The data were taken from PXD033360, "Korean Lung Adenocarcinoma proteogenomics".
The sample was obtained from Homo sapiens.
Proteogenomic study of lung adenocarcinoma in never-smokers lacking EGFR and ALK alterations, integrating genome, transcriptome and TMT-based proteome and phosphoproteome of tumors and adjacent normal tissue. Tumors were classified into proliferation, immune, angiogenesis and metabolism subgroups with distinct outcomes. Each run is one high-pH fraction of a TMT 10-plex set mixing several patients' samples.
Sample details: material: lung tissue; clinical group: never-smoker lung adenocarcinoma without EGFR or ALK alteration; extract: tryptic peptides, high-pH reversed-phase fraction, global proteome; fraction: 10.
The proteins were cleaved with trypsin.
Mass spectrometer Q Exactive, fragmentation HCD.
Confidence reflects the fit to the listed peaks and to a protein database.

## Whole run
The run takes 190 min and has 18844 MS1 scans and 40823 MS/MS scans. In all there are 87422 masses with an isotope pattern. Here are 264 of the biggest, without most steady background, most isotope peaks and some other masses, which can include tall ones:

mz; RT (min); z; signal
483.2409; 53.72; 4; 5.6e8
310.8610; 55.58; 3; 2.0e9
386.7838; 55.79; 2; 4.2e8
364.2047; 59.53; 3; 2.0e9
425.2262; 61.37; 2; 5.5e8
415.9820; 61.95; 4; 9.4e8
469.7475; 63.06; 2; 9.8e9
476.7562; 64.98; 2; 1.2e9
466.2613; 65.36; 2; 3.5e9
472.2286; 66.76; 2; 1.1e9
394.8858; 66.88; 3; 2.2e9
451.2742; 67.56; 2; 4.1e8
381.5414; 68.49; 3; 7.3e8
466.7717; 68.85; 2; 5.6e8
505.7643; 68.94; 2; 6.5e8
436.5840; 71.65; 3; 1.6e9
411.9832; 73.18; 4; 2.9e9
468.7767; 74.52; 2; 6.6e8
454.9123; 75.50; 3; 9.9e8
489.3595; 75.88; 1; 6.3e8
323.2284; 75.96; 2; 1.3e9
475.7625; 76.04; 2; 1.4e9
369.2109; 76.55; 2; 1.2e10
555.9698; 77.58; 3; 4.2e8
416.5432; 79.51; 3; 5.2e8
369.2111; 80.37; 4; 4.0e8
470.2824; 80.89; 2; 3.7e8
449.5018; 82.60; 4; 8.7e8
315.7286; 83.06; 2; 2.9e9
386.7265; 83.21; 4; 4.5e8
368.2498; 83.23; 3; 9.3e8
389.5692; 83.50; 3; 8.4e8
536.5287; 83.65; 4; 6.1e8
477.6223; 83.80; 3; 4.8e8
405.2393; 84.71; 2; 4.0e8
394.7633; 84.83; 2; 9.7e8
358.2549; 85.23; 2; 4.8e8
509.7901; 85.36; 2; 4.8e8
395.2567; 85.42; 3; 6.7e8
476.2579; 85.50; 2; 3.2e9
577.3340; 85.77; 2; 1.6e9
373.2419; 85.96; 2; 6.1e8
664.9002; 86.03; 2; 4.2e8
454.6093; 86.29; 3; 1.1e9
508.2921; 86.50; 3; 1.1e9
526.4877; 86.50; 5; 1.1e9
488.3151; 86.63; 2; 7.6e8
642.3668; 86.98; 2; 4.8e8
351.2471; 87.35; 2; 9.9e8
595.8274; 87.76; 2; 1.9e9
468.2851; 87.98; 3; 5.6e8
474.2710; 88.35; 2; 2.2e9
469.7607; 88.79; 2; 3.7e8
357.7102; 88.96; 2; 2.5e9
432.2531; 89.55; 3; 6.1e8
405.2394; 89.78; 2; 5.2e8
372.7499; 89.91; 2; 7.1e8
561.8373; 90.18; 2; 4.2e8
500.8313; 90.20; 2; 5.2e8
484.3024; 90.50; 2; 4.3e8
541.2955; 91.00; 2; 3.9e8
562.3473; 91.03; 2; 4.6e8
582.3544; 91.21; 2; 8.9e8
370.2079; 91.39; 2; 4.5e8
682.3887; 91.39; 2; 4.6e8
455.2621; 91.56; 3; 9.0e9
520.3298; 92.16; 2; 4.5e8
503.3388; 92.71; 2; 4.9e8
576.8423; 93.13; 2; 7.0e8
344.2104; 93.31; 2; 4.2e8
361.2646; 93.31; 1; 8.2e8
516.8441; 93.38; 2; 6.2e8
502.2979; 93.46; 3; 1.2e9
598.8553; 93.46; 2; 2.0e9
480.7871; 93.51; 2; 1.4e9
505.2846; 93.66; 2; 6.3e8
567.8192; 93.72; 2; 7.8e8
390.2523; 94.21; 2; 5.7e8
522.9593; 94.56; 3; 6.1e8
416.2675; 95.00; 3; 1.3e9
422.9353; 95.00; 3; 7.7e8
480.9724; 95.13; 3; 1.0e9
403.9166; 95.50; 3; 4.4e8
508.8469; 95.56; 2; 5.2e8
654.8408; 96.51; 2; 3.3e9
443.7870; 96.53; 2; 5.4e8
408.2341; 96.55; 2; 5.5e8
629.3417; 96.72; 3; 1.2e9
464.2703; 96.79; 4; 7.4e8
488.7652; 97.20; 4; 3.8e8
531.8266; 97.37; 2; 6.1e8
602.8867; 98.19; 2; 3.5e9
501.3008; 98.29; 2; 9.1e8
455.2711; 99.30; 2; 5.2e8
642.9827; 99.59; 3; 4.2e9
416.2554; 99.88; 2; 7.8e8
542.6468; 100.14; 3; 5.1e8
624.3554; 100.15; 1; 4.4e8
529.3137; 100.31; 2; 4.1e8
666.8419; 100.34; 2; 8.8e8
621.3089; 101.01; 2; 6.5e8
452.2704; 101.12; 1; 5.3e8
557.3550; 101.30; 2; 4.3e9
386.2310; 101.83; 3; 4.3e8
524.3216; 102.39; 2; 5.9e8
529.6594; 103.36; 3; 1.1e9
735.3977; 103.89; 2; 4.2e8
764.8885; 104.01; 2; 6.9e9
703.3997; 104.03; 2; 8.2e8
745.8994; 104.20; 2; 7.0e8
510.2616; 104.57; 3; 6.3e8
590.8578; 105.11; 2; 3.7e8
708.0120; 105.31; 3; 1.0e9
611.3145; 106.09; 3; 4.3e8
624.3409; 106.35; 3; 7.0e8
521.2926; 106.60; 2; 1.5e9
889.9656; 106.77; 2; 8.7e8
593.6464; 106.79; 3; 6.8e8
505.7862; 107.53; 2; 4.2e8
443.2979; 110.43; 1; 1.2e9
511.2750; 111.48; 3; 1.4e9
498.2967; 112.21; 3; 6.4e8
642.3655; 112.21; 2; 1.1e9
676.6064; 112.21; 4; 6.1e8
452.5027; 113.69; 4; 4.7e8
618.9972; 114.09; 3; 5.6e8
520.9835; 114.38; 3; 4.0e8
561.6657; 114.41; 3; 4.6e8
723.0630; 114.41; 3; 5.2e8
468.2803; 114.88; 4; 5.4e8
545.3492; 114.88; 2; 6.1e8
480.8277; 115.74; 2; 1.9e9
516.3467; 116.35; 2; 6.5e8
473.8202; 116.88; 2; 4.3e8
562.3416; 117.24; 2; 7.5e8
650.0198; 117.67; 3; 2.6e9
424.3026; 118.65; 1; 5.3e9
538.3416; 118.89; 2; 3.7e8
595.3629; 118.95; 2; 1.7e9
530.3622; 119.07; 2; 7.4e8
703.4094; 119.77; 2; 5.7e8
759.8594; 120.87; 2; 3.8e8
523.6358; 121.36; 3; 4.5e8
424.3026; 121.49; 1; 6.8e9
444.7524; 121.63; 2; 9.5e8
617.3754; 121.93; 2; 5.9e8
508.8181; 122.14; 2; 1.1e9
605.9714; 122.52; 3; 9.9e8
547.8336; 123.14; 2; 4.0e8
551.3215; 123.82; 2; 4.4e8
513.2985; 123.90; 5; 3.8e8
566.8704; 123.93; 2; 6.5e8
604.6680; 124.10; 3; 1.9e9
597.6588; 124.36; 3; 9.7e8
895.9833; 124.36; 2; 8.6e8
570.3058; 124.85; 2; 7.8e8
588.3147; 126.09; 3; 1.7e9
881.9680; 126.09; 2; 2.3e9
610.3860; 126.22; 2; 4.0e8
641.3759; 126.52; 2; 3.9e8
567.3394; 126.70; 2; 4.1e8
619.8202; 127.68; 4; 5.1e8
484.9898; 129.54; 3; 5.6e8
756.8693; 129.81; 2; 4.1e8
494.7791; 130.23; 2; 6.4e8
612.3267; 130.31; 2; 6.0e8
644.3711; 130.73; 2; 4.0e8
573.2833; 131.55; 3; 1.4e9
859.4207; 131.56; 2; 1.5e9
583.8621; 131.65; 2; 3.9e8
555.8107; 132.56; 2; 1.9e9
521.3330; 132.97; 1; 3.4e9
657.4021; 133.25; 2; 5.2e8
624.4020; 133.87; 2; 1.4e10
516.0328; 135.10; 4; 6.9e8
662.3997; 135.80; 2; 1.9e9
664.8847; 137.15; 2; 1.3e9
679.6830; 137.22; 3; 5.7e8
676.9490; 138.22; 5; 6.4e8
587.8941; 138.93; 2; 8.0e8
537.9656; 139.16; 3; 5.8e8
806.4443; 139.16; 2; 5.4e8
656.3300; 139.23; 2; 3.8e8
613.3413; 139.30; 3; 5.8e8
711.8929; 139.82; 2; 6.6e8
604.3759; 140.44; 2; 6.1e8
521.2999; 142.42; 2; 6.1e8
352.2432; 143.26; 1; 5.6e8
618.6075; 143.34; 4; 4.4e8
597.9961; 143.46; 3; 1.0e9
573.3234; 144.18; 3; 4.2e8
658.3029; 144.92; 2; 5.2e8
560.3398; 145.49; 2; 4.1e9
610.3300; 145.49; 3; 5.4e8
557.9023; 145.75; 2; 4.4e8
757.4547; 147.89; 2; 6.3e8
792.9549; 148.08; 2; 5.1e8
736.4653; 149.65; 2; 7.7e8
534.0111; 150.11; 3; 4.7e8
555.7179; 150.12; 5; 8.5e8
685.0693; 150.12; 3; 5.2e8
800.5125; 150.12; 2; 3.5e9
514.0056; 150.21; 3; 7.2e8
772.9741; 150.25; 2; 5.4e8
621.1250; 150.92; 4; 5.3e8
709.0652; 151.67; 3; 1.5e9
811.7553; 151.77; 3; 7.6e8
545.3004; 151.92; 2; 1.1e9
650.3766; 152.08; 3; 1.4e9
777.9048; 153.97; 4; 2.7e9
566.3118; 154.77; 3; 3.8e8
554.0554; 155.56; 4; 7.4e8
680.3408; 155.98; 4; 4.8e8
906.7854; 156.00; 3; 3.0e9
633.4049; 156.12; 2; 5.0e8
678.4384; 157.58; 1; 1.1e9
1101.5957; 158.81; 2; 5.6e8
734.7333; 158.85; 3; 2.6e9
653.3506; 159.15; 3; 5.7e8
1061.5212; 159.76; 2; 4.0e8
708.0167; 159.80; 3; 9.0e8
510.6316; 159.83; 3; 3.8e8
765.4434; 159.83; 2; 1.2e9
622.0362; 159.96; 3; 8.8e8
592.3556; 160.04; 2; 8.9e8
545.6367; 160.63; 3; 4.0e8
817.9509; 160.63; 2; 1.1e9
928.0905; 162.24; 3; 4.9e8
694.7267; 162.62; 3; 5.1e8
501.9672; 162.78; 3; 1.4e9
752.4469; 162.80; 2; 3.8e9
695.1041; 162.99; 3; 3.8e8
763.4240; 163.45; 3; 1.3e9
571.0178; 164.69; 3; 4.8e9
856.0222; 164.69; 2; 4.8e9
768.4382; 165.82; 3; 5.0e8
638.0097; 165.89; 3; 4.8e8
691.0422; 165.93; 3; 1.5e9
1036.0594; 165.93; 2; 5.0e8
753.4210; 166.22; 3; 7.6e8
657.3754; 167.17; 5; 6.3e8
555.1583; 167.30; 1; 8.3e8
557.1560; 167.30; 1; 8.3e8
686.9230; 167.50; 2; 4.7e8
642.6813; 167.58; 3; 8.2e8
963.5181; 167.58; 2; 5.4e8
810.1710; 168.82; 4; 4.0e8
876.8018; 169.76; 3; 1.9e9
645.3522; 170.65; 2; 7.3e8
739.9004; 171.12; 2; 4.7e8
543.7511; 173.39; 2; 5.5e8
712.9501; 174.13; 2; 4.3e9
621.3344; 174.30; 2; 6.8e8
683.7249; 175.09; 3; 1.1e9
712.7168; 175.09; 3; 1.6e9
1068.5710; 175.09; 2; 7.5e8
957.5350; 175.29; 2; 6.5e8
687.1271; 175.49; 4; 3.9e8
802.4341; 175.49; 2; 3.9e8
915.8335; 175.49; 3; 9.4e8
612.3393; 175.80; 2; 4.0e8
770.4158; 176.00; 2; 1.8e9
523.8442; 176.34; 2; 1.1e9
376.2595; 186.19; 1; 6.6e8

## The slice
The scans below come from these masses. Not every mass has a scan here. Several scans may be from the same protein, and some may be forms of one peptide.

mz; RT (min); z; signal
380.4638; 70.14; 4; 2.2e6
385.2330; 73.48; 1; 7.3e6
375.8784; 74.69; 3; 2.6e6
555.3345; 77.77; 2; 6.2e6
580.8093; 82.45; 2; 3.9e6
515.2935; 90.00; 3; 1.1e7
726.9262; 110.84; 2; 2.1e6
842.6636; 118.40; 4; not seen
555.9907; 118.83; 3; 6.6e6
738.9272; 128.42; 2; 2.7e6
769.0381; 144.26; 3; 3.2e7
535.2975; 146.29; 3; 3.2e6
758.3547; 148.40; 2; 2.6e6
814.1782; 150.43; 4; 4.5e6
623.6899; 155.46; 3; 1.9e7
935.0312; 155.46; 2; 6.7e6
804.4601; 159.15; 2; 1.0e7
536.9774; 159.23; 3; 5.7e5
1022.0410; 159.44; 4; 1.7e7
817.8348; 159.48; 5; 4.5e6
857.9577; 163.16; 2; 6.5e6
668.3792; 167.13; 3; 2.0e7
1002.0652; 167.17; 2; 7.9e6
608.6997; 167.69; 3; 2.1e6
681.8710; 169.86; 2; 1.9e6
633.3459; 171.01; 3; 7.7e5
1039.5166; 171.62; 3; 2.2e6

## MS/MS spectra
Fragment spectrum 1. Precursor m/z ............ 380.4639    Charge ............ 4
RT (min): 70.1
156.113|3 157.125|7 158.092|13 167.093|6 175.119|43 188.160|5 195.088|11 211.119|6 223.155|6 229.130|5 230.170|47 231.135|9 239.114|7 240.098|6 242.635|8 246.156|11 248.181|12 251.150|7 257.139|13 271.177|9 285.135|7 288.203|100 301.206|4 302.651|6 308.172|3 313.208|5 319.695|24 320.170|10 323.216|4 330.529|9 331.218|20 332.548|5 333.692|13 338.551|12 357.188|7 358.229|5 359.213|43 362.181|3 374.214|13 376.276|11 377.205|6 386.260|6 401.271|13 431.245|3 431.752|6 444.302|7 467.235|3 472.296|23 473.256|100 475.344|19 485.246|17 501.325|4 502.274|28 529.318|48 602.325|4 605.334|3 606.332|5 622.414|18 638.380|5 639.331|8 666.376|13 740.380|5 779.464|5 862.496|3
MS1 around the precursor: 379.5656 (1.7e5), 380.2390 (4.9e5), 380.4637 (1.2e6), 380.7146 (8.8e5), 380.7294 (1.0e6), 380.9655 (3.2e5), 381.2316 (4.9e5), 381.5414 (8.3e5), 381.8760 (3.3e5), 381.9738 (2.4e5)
Plausible peptides:
1. (+229.16)-ELGHLTHQQAR - 0.99
Protein: Endoplasmic reticulum transmembrane helix translocase (ATP13A1, Q9HD20)
Ion assignments:
y1	175.119
y2	246.156
y3	374.214
y4	502.274
y5	639.331
y5++	320.170
y6	740.380
b1	359.213
b2	472.296
b3	529.318
b4	666.376
b4++	333.692
b5	779.464
y1-NH3	158.092
y2-NH3	229.130
y3-NH3	357.188
y4-NH3	485.246
y6-NH3++	362.181
b6-H2O	862.496
b6-H2O++	431.752
a1	331.218
a2	444.302
a3	501.325
a4	638.380
LGH internal	308.172
tag ion	230.170

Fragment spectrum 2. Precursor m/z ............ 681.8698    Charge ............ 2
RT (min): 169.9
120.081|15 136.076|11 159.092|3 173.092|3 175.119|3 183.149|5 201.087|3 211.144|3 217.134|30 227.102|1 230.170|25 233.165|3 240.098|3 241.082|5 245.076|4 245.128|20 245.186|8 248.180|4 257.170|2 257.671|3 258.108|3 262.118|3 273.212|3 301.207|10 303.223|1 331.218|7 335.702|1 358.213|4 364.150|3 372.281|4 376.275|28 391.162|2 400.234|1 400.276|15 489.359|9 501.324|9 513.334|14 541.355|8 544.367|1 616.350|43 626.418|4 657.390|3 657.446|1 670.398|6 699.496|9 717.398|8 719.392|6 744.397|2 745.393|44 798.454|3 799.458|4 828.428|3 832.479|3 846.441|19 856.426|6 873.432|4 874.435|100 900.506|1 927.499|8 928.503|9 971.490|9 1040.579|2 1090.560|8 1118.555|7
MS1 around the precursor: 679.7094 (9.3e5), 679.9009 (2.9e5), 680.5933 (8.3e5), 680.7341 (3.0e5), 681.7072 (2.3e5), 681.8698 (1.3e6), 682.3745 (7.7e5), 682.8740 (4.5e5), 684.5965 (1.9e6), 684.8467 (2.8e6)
Plausible peptides:
1. (+229.16)-AVTDEEPFLI - 0.99
Protein: Prolow-density lipoprotein receptor-related protein 1 (LRP1, Q07954)
Ion assignments:
y2	245.186
b1	301.207
b2	400.276
b3	501.324
b4	616.350
b5	745.393
b6	874.435
b7	971.490
b8	1118.555
b6-H2O	856.426
a1	273.212
a2	372.281
a5	717.398
a6	846.441
a8	1090.560
PF-CO internal	217.134
EP internal	227.102
DE internal	245.076
PF internal	245.128
PFL internal	358.213
immonium F	120.081
tag ion	230.170

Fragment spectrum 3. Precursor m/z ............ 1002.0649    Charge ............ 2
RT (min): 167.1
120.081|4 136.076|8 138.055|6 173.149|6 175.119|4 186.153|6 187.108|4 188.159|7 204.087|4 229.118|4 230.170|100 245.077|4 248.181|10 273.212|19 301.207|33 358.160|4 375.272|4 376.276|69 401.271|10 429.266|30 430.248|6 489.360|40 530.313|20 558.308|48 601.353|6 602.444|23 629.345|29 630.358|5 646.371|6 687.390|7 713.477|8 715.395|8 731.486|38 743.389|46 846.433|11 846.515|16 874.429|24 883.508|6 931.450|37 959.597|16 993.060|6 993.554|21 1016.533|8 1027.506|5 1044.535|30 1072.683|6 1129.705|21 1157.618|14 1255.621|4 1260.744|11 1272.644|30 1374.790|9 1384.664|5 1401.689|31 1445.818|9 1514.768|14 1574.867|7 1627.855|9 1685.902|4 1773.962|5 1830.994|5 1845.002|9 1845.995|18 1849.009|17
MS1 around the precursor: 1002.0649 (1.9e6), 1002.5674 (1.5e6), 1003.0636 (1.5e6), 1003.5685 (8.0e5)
Plausible peptides:
1. (+229.16)-AQEANMGLLDEILK(+229.16) - 0.99
Protein: Alpha-aminoadipic semialdehyde synthase, mitochondrial (AASS, Q9UDR5)
Ion assignments:
y1	376.276
y2	489.360
y3	602.444
y4	731.486
y5	846.515
y6	959.597
y7	1072.683
y8	1129.705
y9	1260.744
y10	1374.790
y11	1445.818
y12	1574.867
b1	301.207
b2	429.266
b3	558.308
b4	629.345
b5	743.389
b6	874.429
b7	931.450
b8	1044.535
b9	1157.618
b10	1272.644
b11	1401.689
b12	1514.768
b13	1627.855
y4-H2O	713.477
y13-NH3	1685.902
b8-NH3	1027.506
b10-NH3	1255.621
b11-NH3	1384.664
a1	273.212
a2	401.271
a3	530.313
a4	601.353
a5	715.395
a6	846.433
a8	1016.533
prec-H2O++	993.060
prec-NH3++	993.554
LD internal	229.118
DE internal	245.077
LDE internal	358.160
tag ion	230.170

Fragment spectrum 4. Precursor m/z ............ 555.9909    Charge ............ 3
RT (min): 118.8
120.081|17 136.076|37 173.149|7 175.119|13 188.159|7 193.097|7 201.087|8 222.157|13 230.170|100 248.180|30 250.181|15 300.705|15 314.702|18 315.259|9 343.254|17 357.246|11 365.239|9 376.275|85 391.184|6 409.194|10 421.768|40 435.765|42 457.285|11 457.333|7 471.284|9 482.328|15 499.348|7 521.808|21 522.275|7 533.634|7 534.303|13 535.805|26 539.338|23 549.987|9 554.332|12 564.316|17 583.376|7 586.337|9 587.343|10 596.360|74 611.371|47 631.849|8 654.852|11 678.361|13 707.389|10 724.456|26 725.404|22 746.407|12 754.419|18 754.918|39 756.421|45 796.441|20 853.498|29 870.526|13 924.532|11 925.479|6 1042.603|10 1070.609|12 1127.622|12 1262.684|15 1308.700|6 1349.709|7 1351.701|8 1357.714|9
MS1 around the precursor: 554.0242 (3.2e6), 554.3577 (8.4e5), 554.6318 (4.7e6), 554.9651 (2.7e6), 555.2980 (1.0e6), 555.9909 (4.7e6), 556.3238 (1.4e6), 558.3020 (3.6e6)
Plausible peptides:
1. (+229.16)-LRELEAEGYK(+229.16) - 0.99
Protein: Bifunctional polynucleotide phosphatase/kinase (PNKP, Q96T60)
Ion assignments:
y1	376.275
y2	539.338
y3	596.360
y4	725.404
y5	796.441
y6	925.479
b1	343.254
b2++	250.181
b3++	314.702
b5	870.526
b5++	435.765
b6++	471.284
b7	1070.609
b7++	535.805
b8	1127.622
b8++	564.316
y4-H2O	707.389
b2-NH3	482.328
b3-NH3	611.371
b4-NH3	724.456
b5-NH3	853.498
b6-NH3	924.532
a1	315.259
a7	1042.603
prec-H2O+++	549.987
EA internal	201.087
immonium Y	136.076
tag ion	230.170

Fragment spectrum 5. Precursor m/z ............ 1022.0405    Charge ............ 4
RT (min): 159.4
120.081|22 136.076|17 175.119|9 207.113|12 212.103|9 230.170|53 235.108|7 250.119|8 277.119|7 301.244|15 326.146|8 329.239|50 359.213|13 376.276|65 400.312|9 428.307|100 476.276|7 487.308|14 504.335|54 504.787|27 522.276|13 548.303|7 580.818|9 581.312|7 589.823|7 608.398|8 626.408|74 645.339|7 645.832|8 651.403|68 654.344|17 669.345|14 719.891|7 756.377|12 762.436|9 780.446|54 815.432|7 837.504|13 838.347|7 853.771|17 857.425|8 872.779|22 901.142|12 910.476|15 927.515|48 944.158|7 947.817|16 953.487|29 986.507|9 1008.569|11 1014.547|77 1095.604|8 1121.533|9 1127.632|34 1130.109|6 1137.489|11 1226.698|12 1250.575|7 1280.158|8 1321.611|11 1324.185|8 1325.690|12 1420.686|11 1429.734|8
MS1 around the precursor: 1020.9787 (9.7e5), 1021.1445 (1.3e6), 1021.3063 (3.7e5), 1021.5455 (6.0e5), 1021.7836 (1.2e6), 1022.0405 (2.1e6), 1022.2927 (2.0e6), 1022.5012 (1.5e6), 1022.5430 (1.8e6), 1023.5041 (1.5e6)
Plausible peptides:
1. (+229.16)-VVPTPNNGSTELVALHRNEGEDGLEVLSFEFQK(+229.16) at M+1 - 0.98
Protein: Endoplasmic reticulum transmembrane helix translocase (ATP13A1, Q9HD20)
Ion assignments:
y1	376.276
y2	504.335
y3	651.403
y4	780.446
y5	927.515
y6	1014.547
y7	1127.632
y8	1226.698
b1	329.239
b2	428.307
b4	626.408
b6	837.504
b8	1008.569
b9	1095.604
b11	1325.690
b21+++	815.432
b22++	1280.158
b22+++	853.771
b23+++	872.779
b24+++	910.476
b25++	1429.734
b25+++	953.487
b26+++	986.507
y2-NH3	487.308
y4-H2O	762.436
b4-H2O	608.398
a1	301.244
a2	400.312
SF-CO internal	207.113
PN internal	212.103
SF internal	235.108
FE internal	277.119
PNN internal	326.146
immonium F	120.081
tag ion	230.170

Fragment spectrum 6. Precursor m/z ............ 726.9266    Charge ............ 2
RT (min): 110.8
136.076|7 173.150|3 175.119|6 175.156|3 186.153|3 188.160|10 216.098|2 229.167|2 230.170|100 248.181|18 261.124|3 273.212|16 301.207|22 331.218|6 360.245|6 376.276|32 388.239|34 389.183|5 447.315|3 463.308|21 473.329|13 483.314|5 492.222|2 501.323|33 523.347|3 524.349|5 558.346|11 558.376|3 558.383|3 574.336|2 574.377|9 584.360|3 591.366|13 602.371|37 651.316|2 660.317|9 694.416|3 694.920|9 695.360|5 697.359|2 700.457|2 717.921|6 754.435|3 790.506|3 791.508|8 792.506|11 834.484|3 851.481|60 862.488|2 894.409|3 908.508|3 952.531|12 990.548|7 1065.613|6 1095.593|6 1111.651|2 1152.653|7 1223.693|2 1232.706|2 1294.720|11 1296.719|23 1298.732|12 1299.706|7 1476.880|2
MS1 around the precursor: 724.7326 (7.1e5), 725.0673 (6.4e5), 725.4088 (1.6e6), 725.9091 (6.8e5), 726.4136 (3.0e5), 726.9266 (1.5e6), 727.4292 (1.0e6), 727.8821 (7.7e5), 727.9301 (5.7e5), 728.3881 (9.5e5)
Plausible peptides:
1. (+229.16)-ASLTPYQSK(+229.16) - 0.99
Protein: Replication protein A 70 kDa DNA-binding subunit (RPA1, P27694)
Ion assignments:
y1	376.276
y2	463.308
y3	591.366
y4	754.435
y5	851.481
y6	952.531
y7	1065.613
y8	1152.653
b1	301.207
b2	388.239
b3	501.323
b4	602.371
b6	862.488
b7	990.548
y3-NH3	574.336
b3-H2O	483.314
b4-H2O	584.360
a1	273.212
a2	360.245
a3	473.329
a4	574.377
prec-H2O++	717.921
QS internal	216.098
PY internal	261.124
PYQ internal	389.183
immonium Y	136.076
tag ion	230.170

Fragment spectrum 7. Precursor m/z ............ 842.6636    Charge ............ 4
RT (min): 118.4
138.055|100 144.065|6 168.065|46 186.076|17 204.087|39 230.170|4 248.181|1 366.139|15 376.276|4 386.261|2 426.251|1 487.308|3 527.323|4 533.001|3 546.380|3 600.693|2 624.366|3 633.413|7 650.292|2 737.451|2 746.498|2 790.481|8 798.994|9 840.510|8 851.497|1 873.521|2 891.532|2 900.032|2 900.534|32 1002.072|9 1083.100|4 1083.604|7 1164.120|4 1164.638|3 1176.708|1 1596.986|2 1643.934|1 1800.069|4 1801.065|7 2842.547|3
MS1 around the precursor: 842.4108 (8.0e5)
Plausible peptides:
1. (+229.16)-GVTHLNISGLK(+229.16) plus an N-glycan near 1769 Da; its composition is open, taking the precursor as the M+2 isotope peak - 0.90
Protein: Prolow-density lipoprotein receptor-related protein 1 (LRP1, Q07954)
Ion assignments:
y1	376.276
y3	546.380
y4	633.413
y5	746.498
b2	386.261
b3	487.308
b4	624.366
b5	737.451
b6	851.497
b6++	426.251
ox HexNAc fragment	138.055
ox HexNAc fragment	144.065
ox HexNAc-2H2O	168.065
ox HexNAc-H2O	186.076
ox HexNAc	204.087
ox HexHexNAc	366.139
Y0+++	533.001
Y1+++	600.693
Y0++	798.994
Y1++	900.534
Y2++	1002.072
Y3++	1083.100
Y4++	1164.120
Y0	1596.986
Y1	1800.069
tag ion	230.170
Y3++ isotope	1083.604
Y1 isotope	1801.065

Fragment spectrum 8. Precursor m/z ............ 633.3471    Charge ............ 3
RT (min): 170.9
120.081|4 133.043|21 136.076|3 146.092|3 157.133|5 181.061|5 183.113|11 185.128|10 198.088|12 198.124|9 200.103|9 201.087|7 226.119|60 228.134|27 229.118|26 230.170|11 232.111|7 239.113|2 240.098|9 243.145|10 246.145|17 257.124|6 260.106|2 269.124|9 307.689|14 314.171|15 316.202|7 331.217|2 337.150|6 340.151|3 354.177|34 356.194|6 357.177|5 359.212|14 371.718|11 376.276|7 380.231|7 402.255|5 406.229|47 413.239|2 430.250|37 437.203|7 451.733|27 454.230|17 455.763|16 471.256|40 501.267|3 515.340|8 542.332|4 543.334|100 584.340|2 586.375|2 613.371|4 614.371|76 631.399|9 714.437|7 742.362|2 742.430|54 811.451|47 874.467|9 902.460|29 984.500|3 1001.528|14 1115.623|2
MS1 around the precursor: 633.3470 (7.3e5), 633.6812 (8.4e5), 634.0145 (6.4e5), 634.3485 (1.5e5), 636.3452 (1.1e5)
Plausible peptides:
1. (+229.16)-EALAQC(+57.02)VLAEIPQQV - 0.99
Protein: Copine-3 (CPNE3, O75131)
Ion assignments:
y2	246.145
y4	471.256
y5	584.340
b1	359.212
b2	430.250
b3	543.334
b4	614.371
b5	742.430
b6	902.460
b7	1001.528
y2-H2O	228.134
y2-NH3	229.118
y3-H2O	356.194
y3-NH3	357.177
y4-NH3	454.230
b7-NH3	984.500
a1	331.217
a2	402.255
a3	515.340
a4	586.375
a5	714.437
a6	874.467
AL-CO internal	157.133
AL internal	185.128
PQ-CO internal	198.124
AQ internal	200.103
AE internal	201.087
PQ internal	226.119
C(+57.02)V-CO internal	232.111
QQ internal	257.124
C(+57.02)V internal	260.106
LAE internal	314.171
PQQ internal	354.177
VLAE internal	413.239
immonium C(cam)	133.043
tag ion	230.170

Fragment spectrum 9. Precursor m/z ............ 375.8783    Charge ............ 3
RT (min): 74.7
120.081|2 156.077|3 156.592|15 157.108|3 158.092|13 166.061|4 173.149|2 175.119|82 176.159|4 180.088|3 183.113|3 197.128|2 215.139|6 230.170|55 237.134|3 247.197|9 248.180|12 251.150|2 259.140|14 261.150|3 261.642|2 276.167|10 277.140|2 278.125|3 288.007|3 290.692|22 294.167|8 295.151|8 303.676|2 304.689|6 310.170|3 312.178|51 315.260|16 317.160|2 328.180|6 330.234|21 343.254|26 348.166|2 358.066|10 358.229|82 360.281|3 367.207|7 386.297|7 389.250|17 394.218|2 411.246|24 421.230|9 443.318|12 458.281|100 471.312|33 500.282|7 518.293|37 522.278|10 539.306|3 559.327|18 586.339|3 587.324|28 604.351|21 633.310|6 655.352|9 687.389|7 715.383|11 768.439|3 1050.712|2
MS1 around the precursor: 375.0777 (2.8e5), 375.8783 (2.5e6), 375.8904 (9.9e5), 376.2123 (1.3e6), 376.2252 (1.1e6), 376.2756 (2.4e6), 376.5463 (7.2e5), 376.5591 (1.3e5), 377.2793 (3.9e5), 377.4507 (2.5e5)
Plausible peptides:
1. (+229.16)-IDEQVHR - 0.99
Protein: TBC1 domain family member 22A (TBC1D22A, Q8WUA7) (or a close relative)
Ion assignments:
y1	175.119
y2	312.178
y2++	156.592
y3	411.246
y4	539.306
b1	343.254
b2	458.281
b3	587.324
b4	715.383
y1-H2O	157.108
y1-NH3	158.092
y2-H2O	294.167
y2-NH3	295.151
y3-NH3	394.218
y4-NH3	522.278
y4-NH3++	261.642
a1	315.260
a3	559.327
a4	687.389
VH internal	237.134
tag ion	230.170
Probably co-isolated: (+229.16)-QLHEITR, charge 3, m/z 375.89; its peaks: y2 276.167, y3 389.250, b2 471.312, y4 518.293, y5 655.352, y6 768.439

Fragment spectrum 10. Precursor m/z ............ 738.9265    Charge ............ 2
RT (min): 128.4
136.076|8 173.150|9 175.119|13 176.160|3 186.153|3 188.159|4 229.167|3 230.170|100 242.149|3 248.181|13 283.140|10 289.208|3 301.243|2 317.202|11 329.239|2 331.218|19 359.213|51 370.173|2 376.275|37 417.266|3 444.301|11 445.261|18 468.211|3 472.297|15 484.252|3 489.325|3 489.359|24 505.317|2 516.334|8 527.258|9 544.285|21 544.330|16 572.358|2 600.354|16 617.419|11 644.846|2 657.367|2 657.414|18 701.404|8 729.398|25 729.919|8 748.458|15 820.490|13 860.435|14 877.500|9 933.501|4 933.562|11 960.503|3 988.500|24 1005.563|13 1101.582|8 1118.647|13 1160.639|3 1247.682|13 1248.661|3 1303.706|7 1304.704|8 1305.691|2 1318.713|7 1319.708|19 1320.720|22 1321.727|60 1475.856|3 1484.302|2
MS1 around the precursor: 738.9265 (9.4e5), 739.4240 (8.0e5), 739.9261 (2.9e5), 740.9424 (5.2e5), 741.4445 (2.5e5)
Plausible peptides:
1. (+229.16)-ELQEMQLK(+229.16) - 0.50
2. (+229.16)-EIQEMQLK(+229.16) - 0.50
Protein: Tropomyosin beta chain (TPM2, P07951) (or a close relative)
Ion assignments (top candidate):
y1	376.275
y2	489.359
y3	617.419
y4	748.458
y5	877.500
y6	1005.563
y7	1118.647
b1	359.213
b2	472.297
b3	600.354
b4	729.398
b5	860.435
b6	988.500
b7	1101.582
a1	331.218
a2	444.301
a3	572.358
a4	701.404
a6	960.503
prec-H2O++	729.919
tag ion	230.170

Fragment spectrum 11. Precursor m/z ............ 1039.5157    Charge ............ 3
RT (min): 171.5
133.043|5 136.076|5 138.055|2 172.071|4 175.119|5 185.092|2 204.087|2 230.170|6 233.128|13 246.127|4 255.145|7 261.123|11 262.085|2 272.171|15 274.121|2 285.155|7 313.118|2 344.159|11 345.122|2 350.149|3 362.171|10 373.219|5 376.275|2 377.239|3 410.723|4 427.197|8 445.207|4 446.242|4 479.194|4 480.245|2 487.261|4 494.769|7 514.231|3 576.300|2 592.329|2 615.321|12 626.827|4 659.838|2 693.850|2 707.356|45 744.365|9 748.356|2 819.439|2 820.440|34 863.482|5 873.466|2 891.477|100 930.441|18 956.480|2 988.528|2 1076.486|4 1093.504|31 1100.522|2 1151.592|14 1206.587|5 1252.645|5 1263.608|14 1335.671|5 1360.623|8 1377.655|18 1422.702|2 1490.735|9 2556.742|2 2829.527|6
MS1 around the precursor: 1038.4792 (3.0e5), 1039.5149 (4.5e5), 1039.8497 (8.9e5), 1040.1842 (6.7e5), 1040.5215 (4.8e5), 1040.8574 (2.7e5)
Plausible peptides:
1. (+229.16)-FNTDIAPYTTC(+57.02)LINGIYWEQNTPR - 0.99
Protein: Alpha-aminoadipic semialdehyde synthase, mitochondrial (AASS, Q9UDR5)
Ion assignments:
y1	175.119
y2	272.171
y3	373.219
y4	487.261
y5	615.321
y6	744.365
y7	930.441
y8	1093.504
y9	1206.587
y10	1263.608
y11	1377.655
y12	1490.735
b1	377.239
b3	592.329
b4	707.356
b5	820.440
b6	891.477
b7	988.528
b8	1151.592
b9	1252.645
y2-NH3	255.145
y8-NH3	1076.486
y11-NH3	1360.623
b6-H2O	873.466
b10-H2O	1335.671
a6	863.482
NG internal	172.071
PY-CO internal	233.128
C(+57.02)L-CO internal	246.127
PY internal	261.123
TC(+57.02) internal	262.085
C(+57.02)L internal	274.121
ING internal	285.155
PYT-H2O internal	344.159
YW internal	350.149
PYT internal	362.171
YWE internal	479.194
immonium C(cam)	133.043
immonium Y	136.076
tag ion	230.170

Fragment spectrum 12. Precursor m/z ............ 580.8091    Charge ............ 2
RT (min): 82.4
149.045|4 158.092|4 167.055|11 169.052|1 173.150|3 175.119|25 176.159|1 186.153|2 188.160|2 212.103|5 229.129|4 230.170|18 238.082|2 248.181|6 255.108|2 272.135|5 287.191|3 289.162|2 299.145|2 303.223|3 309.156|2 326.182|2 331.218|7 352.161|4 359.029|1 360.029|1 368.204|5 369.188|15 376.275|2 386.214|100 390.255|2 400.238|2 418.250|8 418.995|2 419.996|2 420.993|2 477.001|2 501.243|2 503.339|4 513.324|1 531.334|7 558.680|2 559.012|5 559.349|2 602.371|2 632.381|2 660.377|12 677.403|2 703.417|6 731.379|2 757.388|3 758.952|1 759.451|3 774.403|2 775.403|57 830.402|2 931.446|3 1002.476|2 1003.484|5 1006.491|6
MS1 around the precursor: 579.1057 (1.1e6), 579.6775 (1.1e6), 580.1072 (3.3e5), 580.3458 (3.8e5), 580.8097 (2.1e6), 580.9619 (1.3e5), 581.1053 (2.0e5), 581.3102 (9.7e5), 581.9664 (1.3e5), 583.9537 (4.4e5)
Plausible peptides:
1. (+229.16)-TSLEDPNR - 0.99
Protein: Phosphorylase b kinase regulatory subunit beta (PHKB, Q93100)
Ion assignments:
y1	175.119
y2	289.162
y3	386.214
y4	501.243
y7	830.402
b1	331.218
b2	418.250
b3	531.334
b4	660.377
b5	775.403
y1-NH3	158.092
y2-NH3	272.135
y3-H2O	368.204
y3-NH3	369.188
b2-H2O	400.238
b3-H2O	513.324
b5-H2O	757.388
a1	303.223
a2	390.255
a3	503.339
a4	632.381
PN internal	212.103
tag ion	230.170

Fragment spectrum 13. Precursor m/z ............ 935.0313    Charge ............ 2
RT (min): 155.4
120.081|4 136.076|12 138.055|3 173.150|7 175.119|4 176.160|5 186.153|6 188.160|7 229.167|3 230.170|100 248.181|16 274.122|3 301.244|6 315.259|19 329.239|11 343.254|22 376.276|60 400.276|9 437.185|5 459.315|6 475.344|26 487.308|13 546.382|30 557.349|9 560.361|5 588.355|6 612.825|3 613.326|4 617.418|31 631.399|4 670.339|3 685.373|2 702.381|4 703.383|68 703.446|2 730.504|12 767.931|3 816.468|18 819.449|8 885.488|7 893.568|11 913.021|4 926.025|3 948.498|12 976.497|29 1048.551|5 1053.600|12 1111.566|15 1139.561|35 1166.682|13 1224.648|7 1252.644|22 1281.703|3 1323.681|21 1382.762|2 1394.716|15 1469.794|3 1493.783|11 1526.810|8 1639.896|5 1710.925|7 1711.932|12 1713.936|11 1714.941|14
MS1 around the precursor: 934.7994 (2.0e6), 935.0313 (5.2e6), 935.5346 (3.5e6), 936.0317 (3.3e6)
Plausible peptides:
1. (+229.16)-LGSTDLC(+57.02)YIAAVK(+229.16) - 0.99
Protein: Endoplasmic reticulum transmembrane helix translocase (ATP13A1, Q9HD20)
Ion assignments:
y1	376.276
y2	475.344
y3	546.382
y4	617.418
y5	730.504
y6	893.568
y7	1053.600
y8	1166.682
y9	1281.703
y10	1382.762
y11	1469.794
y12	1526.810
b1	343.254
b2	400.276
b3	487.308
b4	588.355
b5	703.383
b6	816.468
b7	976.497
b8	1139.561
b9	1252.644
b10	1323.681
b11	1394.716
b12	1493.783
b5-H2O	685.373
a1	315.259
a3	459.315
a4	560.361
a7	948.498
a8	1111.566
a9	1224.648
prec-H2O++	926.025
LC(+57.02) internal	274.122
LC(+57.02)Y internal	437.185
immonium Y	136.076
tag ion	230.170

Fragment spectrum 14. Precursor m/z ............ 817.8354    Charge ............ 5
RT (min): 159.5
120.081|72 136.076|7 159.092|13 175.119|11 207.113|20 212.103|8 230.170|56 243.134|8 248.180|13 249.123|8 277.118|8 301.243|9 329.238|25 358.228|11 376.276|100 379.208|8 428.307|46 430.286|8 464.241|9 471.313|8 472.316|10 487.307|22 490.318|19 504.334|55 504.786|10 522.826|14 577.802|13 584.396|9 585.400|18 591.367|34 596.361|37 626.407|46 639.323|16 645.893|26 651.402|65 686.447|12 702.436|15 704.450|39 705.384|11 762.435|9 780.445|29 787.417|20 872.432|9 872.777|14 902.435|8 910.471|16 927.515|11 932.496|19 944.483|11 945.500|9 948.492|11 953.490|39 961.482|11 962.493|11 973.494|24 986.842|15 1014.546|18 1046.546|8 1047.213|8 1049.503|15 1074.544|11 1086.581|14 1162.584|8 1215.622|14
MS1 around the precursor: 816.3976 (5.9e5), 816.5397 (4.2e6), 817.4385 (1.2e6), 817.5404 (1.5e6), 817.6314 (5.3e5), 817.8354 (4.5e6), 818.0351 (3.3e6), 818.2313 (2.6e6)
Plausible peptides:
1. (+229.16)-VVPTPNNGSTELVALHRNEGEDGLEVLSFEFQK(+229.16) at M+1 - 0.85
Protein: Endoplasmic reticulum transmembrane helix translocase (ATP13A1, Q9HD20)
Ion assignments:
y1	376.276
y2	504.334
y3	651.402
y4	780.445
y5	927.515
y6	1014.546
b1	329.238
b2	428.307
b4	626.407
b23+++	872.777
b24+++	910.471
b25+++	953.490
y2-NH3	487.307
y4-H2O	762.435
a1	301.243
PN internal	212.103
EL internal	243.134
FE-CO internal	249.123
FE internal	277.118
immonium F	120.081
tag ion	230.170

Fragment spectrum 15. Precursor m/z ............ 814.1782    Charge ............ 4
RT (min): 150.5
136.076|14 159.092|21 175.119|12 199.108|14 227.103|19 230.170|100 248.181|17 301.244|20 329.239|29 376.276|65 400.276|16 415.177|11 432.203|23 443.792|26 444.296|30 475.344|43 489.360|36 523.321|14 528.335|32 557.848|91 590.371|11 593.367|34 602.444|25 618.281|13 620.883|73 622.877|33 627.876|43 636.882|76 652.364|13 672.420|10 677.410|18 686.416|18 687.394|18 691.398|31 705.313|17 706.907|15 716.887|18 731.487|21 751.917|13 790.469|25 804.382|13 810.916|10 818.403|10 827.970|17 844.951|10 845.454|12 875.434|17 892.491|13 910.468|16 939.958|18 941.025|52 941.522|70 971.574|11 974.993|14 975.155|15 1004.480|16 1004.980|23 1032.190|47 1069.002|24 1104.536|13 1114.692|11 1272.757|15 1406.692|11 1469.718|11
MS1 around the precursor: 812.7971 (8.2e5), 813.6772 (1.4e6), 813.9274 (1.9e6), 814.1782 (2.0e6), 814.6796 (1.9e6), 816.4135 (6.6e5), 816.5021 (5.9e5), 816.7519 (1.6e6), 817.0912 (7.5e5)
Plausible peptides:
1. (+229.16)-VAQYVVREEEMGEEEEVEREIIK(+229.16) at M+2 - 0.99
Protein: Chromodomain-helicase-DNA-binding protein 4 (CHD4, Q14839)
Ion assignments:
y1	376.276
y2	489.360
y3	602.444
y4	731.487
y5++	444.296
y8++	622.877
y9++	687.394
y10++	751.917
y12++	844.951
y13++	910.468
y14++	974.993
y22+++	975.155
b1	329.239
b2	400.276
b3	528.335
b4	691.398
b5	790.469
b7++	523.321
b9++	652.364
b10++	716.887
b12++	810.916
b13++	875.434
b14++	939.958
b15++	1004.480
b16++	1069.002
a1	301.244
immonium Y	136.076
tag ion	230.170
y12++ isotope	845.454
b15++ isotope	1004.980

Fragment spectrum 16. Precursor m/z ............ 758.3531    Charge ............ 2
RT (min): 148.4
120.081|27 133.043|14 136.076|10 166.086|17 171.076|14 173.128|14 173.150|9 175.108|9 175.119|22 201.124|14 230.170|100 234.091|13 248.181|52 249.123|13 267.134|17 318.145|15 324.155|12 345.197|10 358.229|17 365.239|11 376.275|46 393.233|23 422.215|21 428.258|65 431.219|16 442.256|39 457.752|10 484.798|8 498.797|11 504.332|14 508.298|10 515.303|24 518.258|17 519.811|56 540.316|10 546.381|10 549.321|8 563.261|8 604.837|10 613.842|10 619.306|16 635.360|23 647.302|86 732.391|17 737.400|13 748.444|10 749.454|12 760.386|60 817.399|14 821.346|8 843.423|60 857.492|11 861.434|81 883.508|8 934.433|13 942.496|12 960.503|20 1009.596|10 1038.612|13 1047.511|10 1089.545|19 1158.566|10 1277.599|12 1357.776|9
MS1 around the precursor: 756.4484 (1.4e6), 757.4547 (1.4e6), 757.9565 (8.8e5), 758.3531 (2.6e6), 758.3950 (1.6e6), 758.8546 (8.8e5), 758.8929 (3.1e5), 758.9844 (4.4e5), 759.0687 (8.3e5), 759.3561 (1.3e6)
Plausible peptides:
1. (+229.16)-QC(+57.02)EITVEC(+57.02)TF - 0.99
Protein: Copine-3 (CPNE3, O75131)
Ion assignments:
y1	166.086
y2	267.134
b1	358.229
b2	518.258
b3	647.302
b4	760.386
b5	861.434
b6	960.503
b7	1089.545
y2-H2O	249.123
b5-H2O	843.423
b6-H2O	942.496
a3	619.306
a4	732.391
immonium F	120.081
immonium C(cam)	133.043
tag ion	230.170

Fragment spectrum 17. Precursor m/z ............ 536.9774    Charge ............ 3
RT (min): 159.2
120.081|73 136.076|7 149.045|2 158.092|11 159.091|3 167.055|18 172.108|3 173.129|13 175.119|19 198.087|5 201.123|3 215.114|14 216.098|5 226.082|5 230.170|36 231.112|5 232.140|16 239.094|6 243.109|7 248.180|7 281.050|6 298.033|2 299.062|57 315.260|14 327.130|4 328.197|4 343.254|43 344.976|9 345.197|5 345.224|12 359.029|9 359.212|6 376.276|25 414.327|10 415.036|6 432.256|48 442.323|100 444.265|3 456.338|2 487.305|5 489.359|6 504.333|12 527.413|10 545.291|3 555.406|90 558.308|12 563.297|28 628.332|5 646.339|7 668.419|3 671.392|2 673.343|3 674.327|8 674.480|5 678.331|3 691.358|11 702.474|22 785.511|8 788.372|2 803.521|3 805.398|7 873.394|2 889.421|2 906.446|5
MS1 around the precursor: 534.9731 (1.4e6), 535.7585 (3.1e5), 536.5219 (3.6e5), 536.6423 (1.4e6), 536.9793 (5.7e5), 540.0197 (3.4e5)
Plausible peptides:
1. (+229.16)-LVIFTNQMSIGR at M+1 - 0.99
Protein: Bifunctional polynucleotide phosphatase/kinase (PNKP, Q96T60)
Ion assignments:
y1	175.119
y2	232.140
y3	345.224
y4	432.256
y5	563.297
y6	691.358
y7	805.398
y8	906.446
b1	343.254
b2	442.323
b3	555.406
b4	702.474
b5	803.521
y1-NH3	158.092
y2-NH3	215.114
y3-NH3	328.197
y5-H2O	545.291
y6-H2O	673.343
y6-NH3	674.327
y7-NH3	788.372
y8-NH3	889.421
b5-H2O	785.511
a1	315.260
a2	414.327
a3	527.413
a4	674.480
SI-CO internal	173.129
TN-H2O internal	198.087
SI internal	201.123
TN internal	216.098
NQ internal	243.109
immonium F	120.081
tag ion	230.170

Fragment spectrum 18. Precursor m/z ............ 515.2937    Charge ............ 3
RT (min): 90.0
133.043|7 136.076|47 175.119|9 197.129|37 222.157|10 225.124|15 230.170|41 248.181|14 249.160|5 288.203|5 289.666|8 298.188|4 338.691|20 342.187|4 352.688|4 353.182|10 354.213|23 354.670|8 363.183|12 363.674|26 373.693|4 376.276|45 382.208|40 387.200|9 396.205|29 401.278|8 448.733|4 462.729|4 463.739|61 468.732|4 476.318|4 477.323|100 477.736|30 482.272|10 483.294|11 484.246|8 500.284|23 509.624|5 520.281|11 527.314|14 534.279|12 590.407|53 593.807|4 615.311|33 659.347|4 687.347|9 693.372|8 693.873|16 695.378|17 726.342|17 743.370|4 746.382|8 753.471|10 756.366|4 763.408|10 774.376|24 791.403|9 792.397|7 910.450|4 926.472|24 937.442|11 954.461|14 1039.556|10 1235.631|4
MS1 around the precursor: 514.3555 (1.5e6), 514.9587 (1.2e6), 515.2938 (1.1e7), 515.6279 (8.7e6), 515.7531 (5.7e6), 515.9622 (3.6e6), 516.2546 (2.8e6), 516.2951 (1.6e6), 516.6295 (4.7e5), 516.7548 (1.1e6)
Plausible peptides:
1. (+229.16)-RGTC(+57.02)SYLTK(+229.16) - 0.99
Protein: Phosphorylase b kinase regulatory subunit beta (PHKB, Q93100)
Ion assignments:
y1	376.276
y2	477.323
y3	590.407
y4	753.471
b4++	352.688
b5	791.403
b5++	396.205
b6	954.461
b6++	477.736
b7++	534.279
b3-NH3	527.314
b4-NH3	687.347
b5-NH3	774.376
b5-H2O++	387.200
b6-NH3	937.442
b6-H2O++	468.732
a5	763.408
a6	926.472
immonium C(cam)	133.043
immonium Y	136.076
tag ion	230.170

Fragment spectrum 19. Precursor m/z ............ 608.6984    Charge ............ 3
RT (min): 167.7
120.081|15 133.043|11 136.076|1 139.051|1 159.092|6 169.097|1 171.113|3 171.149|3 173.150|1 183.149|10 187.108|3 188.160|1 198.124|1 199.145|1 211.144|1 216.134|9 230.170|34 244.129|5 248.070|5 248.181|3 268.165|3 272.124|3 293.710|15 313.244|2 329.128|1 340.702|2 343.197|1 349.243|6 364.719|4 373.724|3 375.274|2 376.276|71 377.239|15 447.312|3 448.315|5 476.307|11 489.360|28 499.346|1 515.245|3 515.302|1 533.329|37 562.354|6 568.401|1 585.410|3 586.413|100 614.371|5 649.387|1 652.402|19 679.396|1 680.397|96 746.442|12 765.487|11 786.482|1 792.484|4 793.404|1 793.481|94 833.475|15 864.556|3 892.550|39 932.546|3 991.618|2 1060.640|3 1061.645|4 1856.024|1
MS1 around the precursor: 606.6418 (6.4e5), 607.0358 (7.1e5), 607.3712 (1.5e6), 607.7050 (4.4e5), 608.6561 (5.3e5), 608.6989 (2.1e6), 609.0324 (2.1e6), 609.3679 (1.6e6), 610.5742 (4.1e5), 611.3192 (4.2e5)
Plausible peptides:
1. (+229.16)-FVGFIVVSC(+57.02)PLK(+229.16) - 0.99
Protein: Endoplasmic reticulum transmembrane helix translocase (ATP13A1, Q9HD20)
Ion assignments:
y1	376.276
y2	489.360
y3	586.413
y3++	293.710
y4	746.442
y4++	373.724
y5	833.475
y6	932.546
b1	377.239
b2	476.307
b3	533.329
b4	680.397
b5	793.481
b6	892.550
b7	991.618
y3-H2O	568.401
b8-H2O	1060.640
a1	349.243
a2	448.315
a4	652.402
a5	765.487
a6	864.556
VS-H2O internal	169.097
VV-CO internal	171.149
PL-CO internal	183.149
VS internal	187.108
VV internal	199.145
PL internal	211.144
SC(+57.02) internal	248.070
immonium F	120.081
immonium C(cam)	133.043
tag ion	230.170
b8-H2O isotope	1061.645

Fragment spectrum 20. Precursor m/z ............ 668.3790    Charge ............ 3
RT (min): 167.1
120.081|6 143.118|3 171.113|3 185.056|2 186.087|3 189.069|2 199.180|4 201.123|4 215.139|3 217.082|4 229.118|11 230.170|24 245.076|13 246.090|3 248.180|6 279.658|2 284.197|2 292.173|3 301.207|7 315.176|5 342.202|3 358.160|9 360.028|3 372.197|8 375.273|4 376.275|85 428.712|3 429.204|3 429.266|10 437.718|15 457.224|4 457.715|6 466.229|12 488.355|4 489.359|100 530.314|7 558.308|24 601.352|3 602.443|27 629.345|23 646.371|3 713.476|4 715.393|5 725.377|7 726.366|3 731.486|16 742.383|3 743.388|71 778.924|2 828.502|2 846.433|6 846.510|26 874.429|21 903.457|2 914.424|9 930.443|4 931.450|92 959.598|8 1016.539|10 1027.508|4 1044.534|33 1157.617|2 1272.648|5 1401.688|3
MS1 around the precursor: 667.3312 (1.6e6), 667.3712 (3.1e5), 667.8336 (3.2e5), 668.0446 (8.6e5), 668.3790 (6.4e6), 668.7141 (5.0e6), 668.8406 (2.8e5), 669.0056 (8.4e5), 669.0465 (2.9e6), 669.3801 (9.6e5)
Same neutral mass as scan 3, in a different charge state and at about the same time. The peaks in common include that scan's b10, b11, y1, y2, y3, y4, y5 and y6.
Plausible peptides:
1. (+229.16)-AQEANMGLLDEILK(+229.16) - 0.99
Protein: Alpha-aminoadipic semialdehyde synthase, mitochondrial (AASS, Q9UDR5)
Ion assignments:
y1	376.275
y2	489.359
y3	602.443
y4	731.486
y5	846.510
y6	959.598
b1	301.207
b2	429.266
b3	558.308
b4	629.345
b5	743.388
b6	874.429
b7	931.450
b8	1044.534
b9	1157.617
b10	1272.648
b11	1401.688
y4-H2O	713.476
y5-H2O	828.502
y12-H2O++	778.924
b5-H2O	725.377
b5-NH3	726.366
b7-NH3	914.424
b8-NH3	1027.508
a3	530.314
a4	601.352
a5	715.393
a6	846.433
a7	903.457
a8	1016.539
GL-CO internal	143.118
GL internal	171.113
AN internal	186.087
MG internal	189.069
LD-CO internal	201.123
DE-CO internal	217.082
LD internal	229.118
DE internal	245.076
NM internal	246.090
GLL internal	284.197
LLD internal	342.202
LDE internal	358.160
tag ion	230.170

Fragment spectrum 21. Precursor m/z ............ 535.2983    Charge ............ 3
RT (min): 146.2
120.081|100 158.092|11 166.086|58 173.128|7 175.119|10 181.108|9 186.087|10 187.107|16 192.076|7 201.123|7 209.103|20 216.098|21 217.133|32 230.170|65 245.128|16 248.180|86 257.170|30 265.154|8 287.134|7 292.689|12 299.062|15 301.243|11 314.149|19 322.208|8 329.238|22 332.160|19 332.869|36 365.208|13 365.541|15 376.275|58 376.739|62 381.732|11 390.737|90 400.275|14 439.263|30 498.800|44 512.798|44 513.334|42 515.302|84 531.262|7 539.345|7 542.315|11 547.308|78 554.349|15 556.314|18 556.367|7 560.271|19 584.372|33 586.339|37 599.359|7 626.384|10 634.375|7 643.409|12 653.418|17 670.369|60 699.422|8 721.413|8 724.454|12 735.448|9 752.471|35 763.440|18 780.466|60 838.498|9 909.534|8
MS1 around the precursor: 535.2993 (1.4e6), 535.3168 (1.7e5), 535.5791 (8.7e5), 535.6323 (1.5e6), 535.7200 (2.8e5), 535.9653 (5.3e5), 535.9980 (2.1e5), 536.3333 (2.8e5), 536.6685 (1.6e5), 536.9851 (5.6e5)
Plausible peptides:
1. (+229.16)-RGLSHPFSIDVF - 0.99
Protein: Prolow-density lipoprotein receptor-related protein 1 (LRP1, Q07954)
Ion assignments:
y1	166.086
y2	265.154
b4	643.409
b4++	322.208
b5	780.466
b5++	390.737
b6++	439.263
b7++	512.798
b8++	556.314
b10++	670.369
b3-NH3	539.345
b4-NH3	626.384
b5-NH3	763.440
b5-H2O++	381.732
b8-H2O++	547.308
a5	752.471
PFS-H2O internal	314.149
PFS internal	332.160
PFSID internal	560.271
immonium F	120.081
tag ion	230.170

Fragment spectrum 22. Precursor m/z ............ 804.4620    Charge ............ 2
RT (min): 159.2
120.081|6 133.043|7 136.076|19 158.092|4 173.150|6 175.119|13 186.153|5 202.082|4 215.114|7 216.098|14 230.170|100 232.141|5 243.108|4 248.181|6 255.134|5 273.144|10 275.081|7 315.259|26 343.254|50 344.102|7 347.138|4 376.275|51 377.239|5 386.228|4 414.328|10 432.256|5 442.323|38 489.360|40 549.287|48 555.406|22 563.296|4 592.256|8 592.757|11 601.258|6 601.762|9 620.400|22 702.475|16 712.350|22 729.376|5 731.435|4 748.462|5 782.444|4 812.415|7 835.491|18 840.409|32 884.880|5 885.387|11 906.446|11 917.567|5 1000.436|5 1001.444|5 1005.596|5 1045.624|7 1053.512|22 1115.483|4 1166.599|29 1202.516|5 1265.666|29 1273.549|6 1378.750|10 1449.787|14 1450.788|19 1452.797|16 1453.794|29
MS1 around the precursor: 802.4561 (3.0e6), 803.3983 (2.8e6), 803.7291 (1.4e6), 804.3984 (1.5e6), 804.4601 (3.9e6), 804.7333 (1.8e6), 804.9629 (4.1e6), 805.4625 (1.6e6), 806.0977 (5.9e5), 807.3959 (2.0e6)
Plausible peptides:
1. (+229.16)-LVIFTNQMSIGR - 0.99
Protein: Bifunctional polynucleotide phosphatase/kinase (PNKP, Q96T60)
Ion assignments:
y1	175.119
y2	232.141
y4	432.256
y5	563.296
y8	906.446
y9	1053.512
y10	1166.599
y11	1265.666
b1	343.254
b2	442.323
b3	555.406
b4	702.475
b6	917.567
b7	1045.624
y1-NH3	158.092
y2-NH3	215.114
a1	315.259
a2	414.328
QMS internal	347.138
immonium F	120.081
tag ion	230.170

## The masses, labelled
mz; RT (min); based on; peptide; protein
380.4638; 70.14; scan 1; (+229.16)-ELGHLTHQQAR; ATP13A1
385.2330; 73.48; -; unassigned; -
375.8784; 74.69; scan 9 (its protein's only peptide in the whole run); (+229.16)-IDEQVHR; TBC1D22A (or a close relative) (rests on one peptide)
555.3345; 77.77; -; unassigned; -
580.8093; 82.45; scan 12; (+229.16)-TSLEDPNR; PHKB
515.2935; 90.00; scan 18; (+229.16)-RGTC(+57.02)SYLTK(+229.16); PHKB
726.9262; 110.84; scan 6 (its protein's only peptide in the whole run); (+229.16)-ASLTPYQSK(+229.16); RPA1 (rests on one peptide)
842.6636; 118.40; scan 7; (+229.16)-GVTHLNISGLK(+229.16), glycosylated (about 1769 Da of glycan, composition uncertain), taking the precursor as the M+2 isotope peak; LRP1
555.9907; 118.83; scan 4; (+229.16)-LRELEAEGYK(+229.16); PNKP
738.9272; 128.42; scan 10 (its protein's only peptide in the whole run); (+229.16)-ELQEMQLK(+229.16) (I or L uncertain); TPM2 (or a close relative) (rests on one peptide)
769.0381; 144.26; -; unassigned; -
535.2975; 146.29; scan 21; (+229.16)-RGLSHPFSIDVF; LRP1
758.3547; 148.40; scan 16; (+229.16)-QC(+57.02)EITVEC(+57.02)TF; CPNE3
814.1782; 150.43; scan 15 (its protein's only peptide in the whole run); (+229.16)-VAQYVVREEEMGEEEEVEREIIK(+229.16) at M+2; CHD4 (rests on one peptide)
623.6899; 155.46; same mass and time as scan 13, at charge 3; (+229.16)-LGSTDLC(+57.02)YIAAVK(+229.16); ATP13A1
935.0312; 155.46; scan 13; (+229.16)-LGSTDLC(+57.02)YIAAVK(+229.16); ATP13A1
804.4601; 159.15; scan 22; (+229.16)-LVIFTNQMSIGR; PNKP
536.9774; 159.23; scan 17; (+229.16)-LVIFTNQMSIGR at M+1; PNKP
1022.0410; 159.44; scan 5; (+229.16)-VVPTPNNGSTELVALHRNEGEDGLEVLSFEFQK(+229.16) at M+1; ATP13A1
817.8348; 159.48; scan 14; (+229.16)-VVPTPNNGSTELVALHRNEGEDGLEVLSFEFQK(+229.16) at M+1; ATP13A1
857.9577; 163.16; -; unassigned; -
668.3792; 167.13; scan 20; (+229.16)-AQEANMGLLDEILK(+229.16); AASS
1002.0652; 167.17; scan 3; (+229.16)-AQEANMGLLDEILK(+229.16); AASS
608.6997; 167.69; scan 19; (+229.16)-FVGFIVVSC(+57.02)PLK(+229.16); ATP13A1
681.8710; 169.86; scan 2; (+229.16)-AVTDEEPFLI; LRP1
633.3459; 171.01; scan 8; (+229.16)-EALAQC(+57.02)VLAEIPQQV; CPNE3
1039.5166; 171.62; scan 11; (+229.16)-FNTDIAPYTTC(+57.02)LINGIYWEQNTPR; AASS

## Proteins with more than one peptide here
- Scans 1, 5, 13, 14 and 19: 4 peptides of Endoplasmic reticulum transmembrane helix translocase (ATP13A1, Q9HD20). These scans cover residues 144-176, 642-654, 692-702 and 715-726 of its 1204 residues.
- Scans 2, 7 and 21: 3 peptides of Prolow-density lipoprotein receptor-related protein 1 (LRP1, Q07954). These scans cover residues 3023-3032, 3948-3958 and 4087-4098 of its 4544 residues.
- Scans 3, 11 and 20: 2 peptides of Alpha-aminoadipic semialdehyde synthase, mitochondrial (AASS, Q9UDR5). These scans cover residues 115-128 and 295-318 of its 926 residues.
- Scans 4, 17 and 22: 2 peptides of Bifunctional polynucleotide phosphatase/kinase (PNKP, Q96T60). These scans cover residues 203-224 of its 521 residues.
- Scans 8 and 16: 2 peptides of Copine-3 (CPNE3, O75131). These scans cover residues 271-280 and 501-515 of its 537 residues.
- Scans 12 and 18: 2 peptides of Phosphorylase b kinase regulatory subunit beta (PHKB, Q93100). These scans cover residues 340-347 and 1063-1071 of its 1093 residues.